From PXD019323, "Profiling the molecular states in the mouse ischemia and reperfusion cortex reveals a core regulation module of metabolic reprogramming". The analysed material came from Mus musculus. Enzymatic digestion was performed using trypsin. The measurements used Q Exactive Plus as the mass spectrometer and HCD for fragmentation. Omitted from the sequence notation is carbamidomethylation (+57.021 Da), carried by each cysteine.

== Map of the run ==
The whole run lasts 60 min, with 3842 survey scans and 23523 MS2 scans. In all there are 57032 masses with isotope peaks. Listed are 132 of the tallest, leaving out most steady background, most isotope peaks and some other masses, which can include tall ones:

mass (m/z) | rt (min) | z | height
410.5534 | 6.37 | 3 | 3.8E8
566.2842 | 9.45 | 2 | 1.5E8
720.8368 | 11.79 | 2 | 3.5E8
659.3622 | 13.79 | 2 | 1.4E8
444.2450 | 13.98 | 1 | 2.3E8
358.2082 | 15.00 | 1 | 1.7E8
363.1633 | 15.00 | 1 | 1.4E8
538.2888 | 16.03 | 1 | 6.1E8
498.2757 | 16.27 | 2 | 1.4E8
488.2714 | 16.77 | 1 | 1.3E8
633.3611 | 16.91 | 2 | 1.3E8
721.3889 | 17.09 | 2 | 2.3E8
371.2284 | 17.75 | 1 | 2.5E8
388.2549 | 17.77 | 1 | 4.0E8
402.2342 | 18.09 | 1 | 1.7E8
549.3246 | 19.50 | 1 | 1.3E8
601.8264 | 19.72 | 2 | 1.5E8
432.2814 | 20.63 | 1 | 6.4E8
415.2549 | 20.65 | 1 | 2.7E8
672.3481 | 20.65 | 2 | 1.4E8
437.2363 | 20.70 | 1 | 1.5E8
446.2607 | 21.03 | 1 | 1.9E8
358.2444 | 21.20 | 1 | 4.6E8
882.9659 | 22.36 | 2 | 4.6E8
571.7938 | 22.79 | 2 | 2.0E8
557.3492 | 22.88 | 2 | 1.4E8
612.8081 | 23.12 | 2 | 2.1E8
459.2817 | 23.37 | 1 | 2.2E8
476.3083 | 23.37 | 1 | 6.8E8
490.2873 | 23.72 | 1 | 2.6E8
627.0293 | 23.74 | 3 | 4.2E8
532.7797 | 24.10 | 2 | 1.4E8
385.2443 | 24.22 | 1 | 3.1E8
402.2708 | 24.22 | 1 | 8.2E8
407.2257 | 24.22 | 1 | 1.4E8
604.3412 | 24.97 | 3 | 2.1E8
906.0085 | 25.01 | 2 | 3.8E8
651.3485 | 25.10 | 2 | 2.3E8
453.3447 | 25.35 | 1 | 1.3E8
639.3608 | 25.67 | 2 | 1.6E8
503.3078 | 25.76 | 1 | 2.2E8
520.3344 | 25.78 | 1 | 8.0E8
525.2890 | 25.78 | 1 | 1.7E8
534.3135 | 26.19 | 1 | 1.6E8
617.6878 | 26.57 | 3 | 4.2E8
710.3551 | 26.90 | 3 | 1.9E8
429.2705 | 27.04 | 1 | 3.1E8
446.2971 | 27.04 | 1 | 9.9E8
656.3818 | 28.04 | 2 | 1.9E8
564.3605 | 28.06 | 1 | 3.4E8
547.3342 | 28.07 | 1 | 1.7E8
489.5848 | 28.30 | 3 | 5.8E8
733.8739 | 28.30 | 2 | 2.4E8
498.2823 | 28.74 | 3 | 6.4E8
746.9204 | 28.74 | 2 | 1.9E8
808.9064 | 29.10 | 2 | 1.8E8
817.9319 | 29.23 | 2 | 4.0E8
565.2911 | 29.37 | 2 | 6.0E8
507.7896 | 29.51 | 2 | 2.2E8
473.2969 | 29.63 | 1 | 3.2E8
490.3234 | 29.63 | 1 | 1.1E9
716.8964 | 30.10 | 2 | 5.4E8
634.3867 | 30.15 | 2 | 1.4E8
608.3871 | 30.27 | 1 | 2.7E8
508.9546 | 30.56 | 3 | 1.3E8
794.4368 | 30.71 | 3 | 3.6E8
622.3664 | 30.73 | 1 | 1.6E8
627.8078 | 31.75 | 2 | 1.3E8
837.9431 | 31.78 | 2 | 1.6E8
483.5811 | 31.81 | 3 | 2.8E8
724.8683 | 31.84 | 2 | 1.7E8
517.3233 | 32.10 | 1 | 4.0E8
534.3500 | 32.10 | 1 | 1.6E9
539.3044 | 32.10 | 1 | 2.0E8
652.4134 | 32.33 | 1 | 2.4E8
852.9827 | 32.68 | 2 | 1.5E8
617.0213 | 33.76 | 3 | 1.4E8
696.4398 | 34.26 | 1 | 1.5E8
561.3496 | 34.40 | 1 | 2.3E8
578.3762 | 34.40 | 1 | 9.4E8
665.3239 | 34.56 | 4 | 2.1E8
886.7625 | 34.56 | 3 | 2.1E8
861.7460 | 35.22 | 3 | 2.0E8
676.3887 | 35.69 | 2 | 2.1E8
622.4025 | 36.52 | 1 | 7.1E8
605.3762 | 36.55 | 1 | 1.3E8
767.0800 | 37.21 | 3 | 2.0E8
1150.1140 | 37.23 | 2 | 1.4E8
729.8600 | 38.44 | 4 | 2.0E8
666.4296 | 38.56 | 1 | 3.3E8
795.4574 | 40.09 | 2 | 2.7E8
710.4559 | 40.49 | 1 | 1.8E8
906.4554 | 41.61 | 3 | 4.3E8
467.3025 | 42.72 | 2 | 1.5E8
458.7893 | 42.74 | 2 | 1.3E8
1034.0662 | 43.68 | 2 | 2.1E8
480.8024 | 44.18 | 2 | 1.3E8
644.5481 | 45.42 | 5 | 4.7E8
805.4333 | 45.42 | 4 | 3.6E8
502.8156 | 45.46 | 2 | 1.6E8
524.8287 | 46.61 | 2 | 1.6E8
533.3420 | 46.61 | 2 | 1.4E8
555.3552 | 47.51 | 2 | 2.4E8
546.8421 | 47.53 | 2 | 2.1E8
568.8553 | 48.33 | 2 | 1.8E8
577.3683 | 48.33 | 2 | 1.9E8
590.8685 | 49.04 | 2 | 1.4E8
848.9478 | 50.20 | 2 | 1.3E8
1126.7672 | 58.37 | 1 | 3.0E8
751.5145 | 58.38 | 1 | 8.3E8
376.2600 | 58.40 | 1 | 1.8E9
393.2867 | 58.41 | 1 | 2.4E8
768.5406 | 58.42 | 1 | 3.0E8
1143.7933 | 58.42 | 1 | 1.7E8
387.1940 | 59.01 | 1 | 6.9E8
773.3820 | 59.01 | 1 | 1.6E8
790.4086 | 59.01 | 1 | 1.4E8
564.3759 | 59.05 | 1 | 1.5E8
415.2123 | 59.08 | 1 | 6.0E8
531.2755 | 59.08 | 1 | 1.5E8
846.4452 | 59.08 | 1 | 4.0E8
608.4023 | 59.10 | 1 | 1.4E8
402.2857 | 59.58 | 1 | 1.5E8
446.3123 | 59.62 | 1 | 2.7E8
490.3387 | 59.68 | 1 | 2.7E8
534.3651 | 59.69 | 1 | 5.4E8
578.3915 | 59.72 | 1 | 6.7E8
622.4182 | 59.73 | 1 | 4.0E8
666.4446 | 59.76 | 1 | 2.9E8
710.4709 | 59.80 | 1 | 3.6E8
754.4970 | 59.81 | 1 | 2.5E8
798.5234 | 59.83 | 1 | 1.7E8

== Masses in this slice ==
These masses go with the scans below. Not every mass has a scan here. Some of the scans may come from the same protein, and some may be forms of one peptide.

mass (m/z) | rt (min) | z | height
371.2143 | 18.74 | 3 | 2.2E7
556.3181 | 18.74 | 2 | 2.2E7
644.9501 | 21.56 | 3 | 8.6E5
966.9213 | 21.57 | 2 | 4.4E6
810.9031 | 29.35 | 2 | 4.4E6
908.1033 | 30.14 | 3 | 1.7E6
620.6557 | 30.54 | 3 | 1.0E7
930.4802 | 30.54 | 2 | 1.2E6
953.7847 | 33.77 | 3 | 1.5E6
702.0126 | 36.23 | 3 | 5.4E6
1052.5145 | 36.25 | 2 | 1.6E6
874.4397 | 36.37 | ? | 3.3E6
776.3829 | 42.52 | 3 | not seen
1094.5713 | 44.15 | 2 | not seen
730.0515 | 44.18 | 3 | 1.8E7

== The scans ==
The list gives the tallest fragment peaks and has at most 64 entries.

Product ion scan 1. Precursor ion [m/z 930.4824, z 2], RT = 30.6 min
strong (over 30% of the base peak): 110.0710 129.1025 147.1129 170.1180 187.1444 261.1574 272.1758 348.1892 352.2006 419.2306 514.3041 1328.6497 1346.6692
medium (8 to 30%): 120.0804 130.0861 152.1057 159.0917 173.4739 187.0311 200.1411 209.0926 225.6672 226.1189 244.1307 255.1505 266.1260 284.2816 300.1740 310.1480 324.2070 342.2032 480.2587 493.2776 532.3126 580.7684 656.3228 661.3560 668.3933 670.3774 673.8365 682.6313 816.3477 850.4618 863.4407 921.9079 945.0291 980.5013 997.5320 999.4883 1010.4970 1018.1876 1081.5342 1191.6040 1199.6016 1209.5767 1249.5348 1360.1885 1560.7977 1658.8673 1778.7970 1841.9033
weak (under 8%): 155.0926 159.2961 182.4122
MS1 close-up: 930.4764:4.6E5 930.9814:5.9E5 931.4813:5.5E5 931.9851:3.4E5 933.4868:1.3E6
Best match: WLK(+86.04)HQAFMAELASNK
Estimated probability: 90%
Not ruled out: none in contention
Source protein: Spectrin beta chain, non-erythrocytic 1 (Sptbn1, Q62261)
Marked peaks:
129.1025 y1-H2O
348.1892 y3
110.0710 H immonium
272.1758 a2
514.3041 b3
1328.6497 b10
352.2006 int. K(+86.04)H
147.1129 y1
419.2306 y4
1346.6692 y12
261.1574 y2
1081.5342 y10
159.0917 W immonium
130.0861 y1-NH3
1010.4970 y9
266.1260 int. HQ
980.5013 b7-NH3
850.4618 b6
997.5320 b7
673.8365 y12(2+)
1199.6016 b9
1209.5767 y11
532.3126 y5
863.4407 y8
661.3560 y6
1560.7977 y13
480.2587 int. K(+86.04)HQ
1191.6040 y11-H2O
120.0804 F immonium
244.1307 y2-NH3
656.3228 b10-NH3(2+)
324.2070 int. K(+86.04)H-CO
300.1740 b2

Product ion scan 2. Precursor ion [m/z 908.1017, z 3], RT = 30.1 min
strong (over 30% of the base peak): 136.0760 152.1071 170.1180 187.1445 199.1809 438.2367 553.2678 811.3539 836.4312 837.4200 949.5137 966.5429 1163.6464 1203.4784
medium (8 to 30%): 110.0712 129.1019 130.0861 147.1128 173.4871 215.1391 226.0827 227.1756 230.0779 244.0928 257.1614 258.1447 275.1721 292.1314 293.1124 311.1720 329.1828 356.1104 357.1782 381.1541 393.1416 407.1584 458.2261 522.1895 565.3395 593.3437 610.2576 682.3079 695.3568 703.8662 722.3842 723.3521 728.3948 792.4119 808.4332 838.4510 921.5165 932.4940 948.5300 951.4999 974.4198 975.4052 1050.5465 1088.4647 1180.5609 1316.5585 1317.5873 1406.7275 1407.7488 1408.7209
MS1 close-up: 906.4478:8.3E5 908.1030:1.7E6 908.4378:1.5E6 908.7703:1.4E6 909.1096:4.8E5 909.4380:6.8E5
Best match: LLTQHENIK(+86.04)NEIDNYEEDYQK
Estimated probability: 90%
Not ruled out: none in contention
Source protein: Spectrin beta chain, non-erythrocytic 1 (Sptbn1, Q62261)
Marked peaks:
949.5137 b8
836.4312 b7
199.1809 a2
1203.4784 y9
136.0760 Y immonium
438.2367 y3
553.2678 y4
187.1445 int. LT-CO
811.3539 y6
1163.6464 b9
244.0928 int. EN
682.3079 y5
258.1447 y2-NH3
1088.4647 y8
921.5165 a8
329.1828 int. K(+86.04)N
722.3842 b6
227.1756 b2
275.1721 y2
974.4198 y7
230.0779 int. DN
1316.5585 y10
932.4940 b8-NH3
695.3568 b11-NH3(2+)
257.1614 y2-H2O
703.8662 b11(2+)
808.4332 a7
147.1128 y1
593.3437 b5
458.2261 int. K(+86.04)NE
226.0827 int. EN-H2O
110.0712 H immonium
292.1314 int. YQ
129.1019 y1-H2O
215.1391 int. LT
357.1782 int. ENI
393.1416 int. DNY
407.1584 int. NYE
130.0861 y1-NH3
1406.7275 b11
381.1541 int. HEN
293.1124 int. YE

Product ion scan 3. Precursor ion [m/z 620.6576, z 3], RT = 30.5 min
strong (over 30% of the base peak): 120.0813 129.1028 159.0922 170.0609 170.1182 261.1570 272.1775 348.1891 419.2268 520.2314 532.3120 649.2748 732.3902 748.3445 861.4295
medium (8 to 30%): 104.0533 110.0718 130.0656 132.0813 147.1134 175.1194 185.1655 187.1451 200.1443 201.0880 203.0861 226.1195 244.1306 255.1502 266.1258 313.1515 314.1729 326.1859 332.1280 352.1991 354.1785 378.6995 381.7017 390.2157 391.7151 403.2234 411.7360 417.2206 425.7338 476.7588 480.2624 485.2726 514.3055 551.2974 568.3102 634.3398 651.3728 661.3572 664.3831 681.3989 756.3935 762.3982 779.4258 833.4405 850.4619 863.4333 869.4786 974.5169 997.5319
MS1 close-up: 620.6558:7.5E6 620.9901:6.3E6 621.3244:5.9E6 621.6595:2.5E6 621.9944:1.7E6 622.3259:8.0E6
The same neutral mass as scan 1, in a different charge state and at about the same time. Recurring here: that scan's b7, y1, y2, y3, y4, y5, y6 and y8.
Best match: WLK(+86.04)HQAFMAELASNK
Estimated probability: 85%
Not ruled out: none in contention
Source protein: Spectrin beta chain, non-erythrocytic 1 (Sptbn1, Q62261)
Marked peaks:
159.0922 W immonium
120.0813 F immonium
732.3902 y7
129.1028 y1-H2O
348.1891 y3
419.2268 y4
532.3120 y5
261.1570 y2
272.1775 a2
661.3572 y6
863.4333 y8
381.7017 b5-NH3(2+)
352.1991 int. K(+86.04)H
104.0533 M immonium
417.2206 b6-NH3(2+)
110.0718 H immonium
147.1134 y1
850.4619 b6
201.0880 int. AE
314.1729 int. AEL
425.7338 b6(2+)
266.1258 int. HQ
390.2157 b5(2+)
514.3055 b3
833.4405 b6-NH3
244.1306 y2-NH3
332.1280 int. MAE
480.2624 int. K(+86.04)HQ
326.1859 b4(2+)
997.5319 b7
551.2974 int. K(+86.04)HQA
762.3982 b5-NH3
634.3398 b4-NH3
203.0861 int. MA
779.4258 b5

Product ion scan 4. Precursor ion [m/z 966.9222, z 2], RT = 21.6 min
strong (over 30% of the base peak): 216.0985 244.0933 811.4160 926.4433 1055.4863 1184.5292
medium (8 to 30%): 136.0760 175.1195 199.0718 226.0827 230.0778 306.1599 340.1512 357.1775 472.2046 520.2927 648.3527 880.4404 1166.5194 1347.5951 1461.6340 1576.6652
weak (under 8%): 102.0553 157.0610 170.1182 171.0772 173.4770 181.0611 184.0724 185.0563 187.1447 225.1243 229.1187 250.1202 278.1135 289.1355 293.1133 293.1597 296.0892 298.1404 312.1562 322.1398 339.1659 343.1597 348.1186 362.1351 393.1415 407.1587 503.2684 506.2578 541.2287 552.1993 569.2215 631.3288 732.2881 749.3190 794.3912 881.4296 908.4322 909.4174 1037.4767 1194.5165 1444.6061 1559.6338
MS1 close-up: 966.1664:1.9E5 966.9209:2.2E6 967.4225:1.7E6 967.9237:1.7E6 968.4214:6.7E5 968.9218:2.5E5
Best match: NEIDNYEEDYQK(+86.04)MR
Estimated probability: 90%
Not ruled out: none in contention
Source protein: Spectrin beta chain, non-erythrocytic 1 (Sptbn1, Q62261)
Marked peaks:
811.4160 y5
244.0933 b2
926.4433 y6
216.0985 a2
1184.5292 y8
1055.4863 y7
226.0827 b2-H2O
648.3527 y4
175.1195 y1
357.1775 b3
1347.5951 y9
520.2927 y3
1576.6652 y11
306.1599 y2
1461.6340 y10
136.0760 Y immonium
472.2046 b4
230.0778 int. DN
1166.5194 y8-H2O
340.1512 b3-NH3
1037.4767 y7-H2O
909.4174 y6-NH3
102.0553 E immonium
343.1597 int. IDN
908.4322 y6-H2O
503.2684 y3-NH3
229.1187 int. ID
393.1415 int. DNY
631.3288 y4-NH3
407.1587 int. NYE
732.2881 b6-NH3
749.3190 b6
794.3912 y5-NH3
278.1135 int. NY
569.2215 b5-NH3
250.1202 int. NY-CO
1559.6338 y11-NH3
339.1659 b3-H2O
1444.6061 y10-NH3
293.1133 int. YE
289.1355 y2-NH3

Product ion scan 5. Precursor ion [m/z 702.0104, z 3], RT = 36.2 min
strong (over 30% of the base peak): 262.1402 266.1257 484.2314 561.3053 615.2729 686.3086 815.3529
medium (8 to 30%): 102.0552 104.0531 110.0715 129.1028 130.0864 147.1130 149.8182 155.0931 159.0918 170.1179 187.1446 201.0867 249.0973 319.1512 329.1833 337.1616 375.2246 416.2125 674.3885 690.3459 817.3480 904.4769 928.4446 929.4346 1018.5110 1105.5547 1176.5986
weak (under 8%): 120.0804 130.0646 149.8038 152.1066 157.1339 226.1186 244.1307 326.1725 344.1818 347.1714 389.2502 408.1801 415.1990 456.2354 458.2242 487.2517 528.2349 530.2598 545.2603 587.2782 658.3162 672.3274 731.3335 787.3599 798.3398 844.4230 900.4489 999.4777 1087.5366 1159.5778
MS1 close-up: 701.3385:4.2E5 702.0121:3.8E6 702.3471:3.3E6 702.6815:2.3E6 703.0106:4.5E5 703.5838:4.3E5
Best match: HQAFMAELASNK(+86.04)EWLDK
Estimated probability: 90%
Not ruled out: none in contention
Source protein: Spectrin beta chain, non-erythrocytic 1 (Sptbn1, Q62261)
Marked peaks:
815.3529 b7
686.3086 b6
262.1402 y2
615.2729 b5
484.2314 b4
561.3053 y4
266.1257 b2
1105.5547 y8
110.0715 H immonium
375.2246 y3
102.0552 E immonium
690.3459 y5
147.1130 y1
1176.5986 y9
337.1616 b3
928.4446 b8
904.4769 y6
201.0867 int. AE
159.0918 W immonium
129.1028 y1-H2O
329.1833 int. NK(+86.04)
416.2125 int. SNK(+86.04)
104.0531 M immonium
249.0973 b2-NH3
319.1512 b3-H2O
130.0864 y1-NH3
787.3599 a7
120.0804 F immonium
545.2603 int. SNK(+86.04)E
344.1818 int. K(+86.04)E
458.2242 int. NK(+86.04)E
530.2598 int. K(+86.04)EW
456.2354 a4
347.1714 int. QAF
999.4777 b9
1087.5366 y8-H2O
487.2517 int. ASNK(+86.04)
587.2782 a5
408.1801 b7(2+)
326.1725 int. K(+86.04)E-H2O
244.1307 y2-H2O
658.3162 a6
415.1990 int. WLD

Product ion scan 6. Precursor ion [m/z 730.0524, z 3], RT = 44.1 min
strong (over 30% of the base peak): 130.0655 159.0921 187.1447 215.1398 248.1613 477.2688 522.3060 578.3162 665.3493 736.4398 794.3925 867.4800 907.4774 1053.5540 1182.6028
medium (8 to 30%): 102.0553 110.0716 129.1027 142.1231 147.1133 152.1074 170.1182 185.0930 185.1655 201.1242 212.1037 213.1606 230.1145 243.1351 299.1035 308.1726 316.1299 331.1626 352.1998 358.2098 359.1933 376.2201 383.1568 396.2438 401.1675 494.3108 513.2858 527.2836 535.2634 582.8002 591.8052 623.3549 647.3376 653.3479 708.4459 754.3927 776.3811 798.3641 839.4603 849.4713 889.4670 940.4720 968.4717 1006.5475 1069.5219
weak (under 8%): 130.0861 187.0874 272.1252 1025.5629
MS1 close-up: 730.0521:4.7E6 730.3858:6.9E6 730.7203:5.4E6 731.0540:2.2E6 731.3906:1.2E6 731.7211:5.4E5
Best match: LTGLHK(+86.04)MWEVLESTTQTK
Estimated probability: 90%
Not ruled out: none in contention
Source protein: Spectrin beta chain, non-erythrocytic 1 (Sptbn1, Q62261)
Marked peaks:
794.3925 y7
665.3493 y6
159.0921 W immonium
907.4774 y8
867.4800 b7
736.4398 b6
477.2688 y4
1182.6028 b9
215.1398 b2
1053.5540 b8
248.1613 y2
522.3060 b5
578.3162 y5
187.1447 a2
776.3811 y7-H2O
591.8052 b9(2+)
359.1933 y3-NH3
230.1145 int. TQ
376.2201 y3
243.1351 int. LE
110.0716 H immonium
185.1655 int. VL-CO
1006.5475 y9
358.2098 y3-H2O
316.1299 int. WE
527.2836 b8(2+)
102.0553 E immonium
494.3108 a5
352.1998 int. HK(+86.04)
147.1133 y1
708.4459 a6
129.1027 y1-H2O
213.1606 int. VL
647.3376 y6-H2O
331.1626 int. TTQ
212.1037 int. TQ-H2O
308.1726 int. GLH
849.4713 b7-H2O
582.8002 b9-H2O(2+)
889.4670 y8-H2O
130.0861 y1-NH3
1025.5629 a8

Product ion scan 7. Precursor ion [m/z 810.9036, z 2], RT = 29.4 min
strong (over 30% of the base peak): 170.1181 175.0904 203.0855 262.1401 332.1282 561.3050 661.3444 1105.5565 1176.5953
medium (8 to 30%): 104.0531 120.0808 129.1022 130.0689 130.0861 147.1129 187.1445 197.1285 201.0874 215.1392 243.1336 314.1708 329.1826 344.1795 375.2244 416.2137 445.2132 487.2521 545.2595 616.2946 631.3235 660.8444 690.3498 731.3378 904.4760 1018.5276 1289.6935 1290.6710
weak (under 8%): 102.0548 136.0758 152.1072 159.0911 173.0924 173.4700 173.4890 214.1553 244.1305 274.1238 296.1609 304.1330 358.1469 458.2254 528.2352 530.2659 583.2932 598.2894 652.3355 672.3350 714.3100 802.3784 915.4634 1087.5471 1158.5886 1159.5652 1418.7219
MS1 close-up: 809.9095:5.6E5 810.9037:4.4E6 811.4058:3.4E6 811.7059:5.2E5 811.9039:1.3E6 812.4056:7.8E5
Relative to scan 5, the neutral mass is about 483.22 Da lighter. Recurring here: scan 5's y1, y2, y3, y4, y5, y6, y8 and y9. Shifted by that mass: scan 5's b6 to 203.0855 (b2 here), b7 to 332.1282 (b3 here).
Best match: MAELASNK(+86.04)EWLDK
Estimated probability: 90%
Not ruled out: none in contention
Source protein: Spectrin beta chain, non-erythrocytic 1 (Sptbn1, Q62261)
Marked peaks:
332.1282 b3
203.0855 b2
175.0904 a2
1176.5953 y9
561.3050 y4
1105.5565 y8
262.1401 y2
375.2244 y3
201.0874 int. AE
314.1708 int. AEL
690.3498 y5
215.1392 int. EL-CO
904.4760 y6
243.1336 int. EL
147.1129 y1
104.0531 M immonium
545.2595 int. SNK(+86.04)E
416.2137 int. SNK(+86.04)
1018.5276 y7
129.1022 y1-H2O
329.1826 int. NK(+86.04)
487.2521 int. ASNK(+86.04)
130.0861 y1-NH3
445.2132 b4
530.2659 int. K(+86.04)EW
458.2254 int. NK(+86.04)E
102.0548 E immonium
672.3350 y5-H2O
1418.7219 y11
296.1609 int. AEL-H2O
244.1305 y2-H2O
1087.5471 y8-H2O
1158.5886 y9-H2O
1159.5652 y9-NH3
159.0911 W immonium
173.0924 int. AE-CO
304.1330 a3

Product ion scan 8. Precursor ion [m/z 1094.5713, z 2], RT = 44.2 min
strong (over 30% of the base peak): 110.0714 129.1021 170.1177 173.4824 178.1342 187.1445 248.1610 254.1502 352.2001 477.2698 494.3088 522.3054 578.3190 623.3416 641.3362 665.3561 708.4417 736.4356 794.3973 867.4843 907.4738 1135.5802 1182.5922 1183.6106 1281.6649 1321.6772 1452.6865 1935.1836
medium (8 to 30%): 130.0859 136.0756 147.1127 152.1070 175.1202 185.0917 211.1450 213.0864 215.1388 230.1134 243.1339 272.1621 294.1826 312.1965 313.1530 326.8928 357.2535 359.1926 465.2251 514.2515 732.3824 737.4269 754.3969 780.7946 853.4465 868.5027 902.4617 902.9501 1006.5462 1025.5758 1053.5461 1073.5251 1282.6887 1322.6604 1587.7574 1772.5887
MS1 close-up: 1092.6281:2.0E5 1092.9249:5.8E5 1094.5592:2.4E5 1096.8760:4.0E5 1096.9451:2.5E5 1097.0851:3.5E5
Same neutral mass as scan 6, at another charge and at about the same time. The peaks in common include scan 6's y1, y2, y4, y5, y6, y7, y8 and y9.
Best match: LTGLHK(+86.04)MWEVLESTTQTK
Estimated probability: 90%
Not ruled out: none in contention
Source protein: Spectrin beta chain, non-erythrocytic 1 (Sptbn1, Q62261)
Marked peaks:
736.4356 b6
110.0714 H immonium
522.3054 b5
1182.5922 b9
1281.6649 b10
352.2001 int. HK(+86.04)
129.1021 y1-H2O
494.3088 a5
867.4843 b7
1321.6772 y11
477.2698 y4
907.4738 y8
641.3362 b10(2+)
248.1610 y2
665.3561 y6
187.1445 a2
1452.6865 y12
254.1502 b3-H2O
708.4417 a6
1135.5802 y10
794.3973 y7
578.3190 y5
272.1621 b3
1006.5462 y9
147.1127 y1
215.1388 b2
902.4617 y14(2+)
359.1926 y3-NH3
243.1339 int. LE
1053.5461 b8
130.0859 y1-NH3
230.1134 int. TQ

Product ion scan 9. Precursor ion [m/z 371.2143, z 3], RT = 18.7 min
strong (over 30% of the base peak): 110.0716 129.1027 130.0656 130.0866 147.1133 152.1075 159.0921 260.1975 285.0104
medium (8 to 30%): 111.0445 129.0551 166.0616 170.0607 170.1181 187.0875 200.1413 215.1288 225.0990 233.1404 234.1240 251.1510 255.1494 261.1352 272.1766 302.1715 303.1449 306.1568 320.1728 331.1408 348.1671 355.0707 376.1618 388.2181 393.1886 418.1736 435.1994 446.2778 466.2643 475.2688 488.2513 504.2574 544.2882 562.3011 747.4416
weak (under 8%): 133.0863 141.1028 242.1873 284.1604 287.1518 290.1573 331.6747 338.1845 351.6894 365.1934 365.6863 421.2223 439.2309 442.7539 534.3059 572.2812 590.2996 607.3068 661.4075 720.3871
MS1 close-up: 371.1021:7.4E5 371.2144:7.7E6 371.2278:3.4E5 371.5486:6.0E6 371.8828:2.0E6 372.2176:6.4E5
Best match: NLHSK(+86.04)WLK
Estimated probability: 90%
Not ruled out: none in contention
Source protein: Spectrin beta chain, non-erythrocytic 1 (Sptbn1, Q62261)
Marked peaks:
147.1133 y1
159.0921 W immonium
130.0866 y1-NH3
110.0716 H immonium
129.1027 y1-H2O
260.1975 y2
446.2778 y3
302.1715 int. SK(+86.04)
348.1671 b3-NH3
251.1510 int. LH
435.1994 b4-NH3
200.1413 a2
225.0990 int. HS
215.1288 y3-NH3(2+)
747.4416 y5
488.2513 int. SK(+86.04)W
320.1728 int. LHS-H2O
242.1873 y2-H2O
421.2223 int. HSK(+86.04)-H2O
365.1934 b3
338.1845 int. LHS
284.1604 int. SK(+86.04)-H2O
442.7539 y6(2+)
439.2309 int. HSK(+86.04)

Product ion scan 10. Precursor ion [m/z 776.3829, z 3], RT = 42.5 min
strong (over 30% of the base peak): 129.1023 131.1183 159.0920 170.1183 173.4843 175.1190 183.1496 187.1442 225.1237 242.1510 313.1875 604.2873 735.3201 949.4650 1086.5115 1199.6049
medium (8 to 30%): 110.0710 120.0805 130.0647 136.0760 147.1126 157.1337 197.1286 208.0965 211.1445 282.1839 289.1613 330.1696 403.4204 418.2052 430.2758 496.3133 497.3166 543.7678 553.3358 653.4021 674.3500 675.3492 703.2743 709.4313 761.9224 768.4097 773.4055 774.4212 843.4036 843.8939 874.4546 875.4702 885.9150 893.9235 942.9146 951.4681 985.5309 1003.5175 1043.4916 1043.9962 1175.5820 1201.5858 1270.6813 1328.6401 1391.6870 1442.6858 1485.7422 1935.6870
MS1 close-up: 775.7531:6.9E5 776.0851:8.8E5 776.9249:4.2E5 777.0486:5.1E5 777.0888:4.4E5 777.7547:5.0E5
Best match: LQALDTGWNELHK(+86.04)MWENR
Estimated probability: 90%
Not ruled out: none in contention
Source protein: Spectrin beta chain, non-erythrocytic 1 (Sptbn1, Q62261)
Marked peaks:
242.1510 b2
1086.5115 y7
949.4650 y6
735.3201 y5
159.0920 W immonium
604.2873 y4
313.1875 b3
225.1237 b2-NH3
175.1190 y1
1199.6049 y8
1043.9962 y16(2+) isotope
289.1613 y2
1442.6858 y10
893.9235 y13(2+)
418.2052 y3
1043.4916 y16(2+)
843.4036 y12(2+)
1328.6401 y9
110.0710 H immonium
543.7678 y7(2+)
942.9146 y14-NH3(2+)

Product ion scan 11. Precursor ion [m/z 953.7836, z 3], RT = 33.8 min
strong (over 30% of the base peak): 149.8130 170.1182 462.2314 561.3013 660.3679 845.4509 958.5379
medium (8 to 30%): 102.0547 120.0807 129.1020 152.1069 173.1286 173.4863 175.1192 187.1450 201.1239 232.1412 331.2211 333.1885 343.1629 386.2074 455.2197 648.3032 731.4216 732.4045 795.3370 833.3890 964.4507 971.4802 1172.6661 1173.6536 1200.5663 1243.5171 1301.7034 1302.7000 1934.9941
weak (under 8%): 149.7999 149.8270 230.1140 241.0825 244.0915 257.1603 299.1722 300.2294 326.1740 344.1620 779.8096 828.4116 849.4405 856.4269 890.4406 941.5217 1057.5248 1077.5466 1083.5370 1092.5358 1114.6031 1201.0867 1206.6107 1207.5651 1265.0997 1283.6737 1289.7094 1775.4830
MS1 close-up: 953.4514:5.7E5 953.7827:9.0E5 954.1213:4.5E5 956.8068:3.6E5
Best match: KQEDFM(+15.99)TTMDANEEK(+86.04)INAVVETGR as its M+1 isotope
Estimated probability: 80%
Not ruled out: KQEDFMTTM(+15.99)DANEEK(+86.04)INAVVETGR as its M+1 isotope 5%
Positional isomers that this scan does not fully resolve.
Source protein: Spectrin beta chain, non-erythrocytic 1 (Sptbn1, Q62261)
Marked peaks for the first candidate:
845.4509 y8
958.5379 y9
561.3013 y5
660.3679 y6
462.2314 y4
333.1885 y3
1172.6661 y10
175.1192 y1
120.0807 b2-H2O(2+)
1302.7000 y11 isotope
1301.7034 y11
232.1412 y2
102.0547 E immonium
1243.5171 b10
795.3370 b6
648.3032 b5
386.2074 b3
244.0915 int. NE
828.4116 y8-NH3
257.1603 b2
299.1722 int. INA
941.5217 y9-NH3

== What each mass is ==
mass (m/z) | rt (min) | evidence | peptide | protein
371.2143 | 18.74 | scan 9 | NLHSK(+86.04)WLK | Sptbn1
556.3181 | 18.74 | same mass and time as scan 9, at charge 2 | NLHSK(+86.04)WLK | Sptbn1
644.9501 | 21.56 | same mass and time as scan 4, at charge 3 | NEIDNYEEDYQK(+86.04)MR | Sptbn1
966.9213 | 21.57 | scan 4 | NEIDNYEEDYQK(+86.04)MR | Sptbn1
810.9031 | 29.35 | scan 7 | MAELASNK(+86.04)EWLDK | Sptbn1
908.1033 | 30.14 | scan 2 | LLTQHENIK(+86.04)NEIDNYEEDYQK | Sptbn1
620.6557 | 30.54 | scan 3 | WLK(+86.04)HQAFMAELASNK | Sptbn1
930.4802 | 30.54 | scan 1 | WLK(+86.04)HQAFMAELASNK | Sptbn1
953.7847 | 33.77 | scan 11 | KQEDFM(+15.99)TTMDANEEK(+86.04)INAVVETGR as its M+1 isotope (site uncertain) | Sptbn1
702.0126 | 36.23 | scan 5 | HQAFMAELASNK(+86.04)EWLDK | Sptbn1
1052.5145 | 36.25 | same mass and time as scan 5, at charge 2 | HQAFMAELASNK(+86.04)EWLDK | Sptbn1
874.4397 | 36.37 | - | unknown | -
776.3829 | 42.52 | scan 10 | LQALDTGWNELHK(+86.04)MWENR | Sptbn1
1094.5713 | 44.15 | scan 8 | LTGLHK(+86.04)MWEVLESTTQTK | Sptbn1
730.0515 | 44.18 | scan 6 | LTGLHK(+86.04)MWEVLESTTQTK | Sptbn1

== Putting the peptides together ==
- Scans 1, 2, 3, 4, 5, 6, 7, 8, 9, 10 and 11: 9 peptides of Spectrin beta chain, non-erythrocytic 1 (Sptbn1, Q62261). These scans cover residues 1100-1122, 1144-1161, 1210-1233, 1308-1332 and 1355-1372 of its 2363 residues.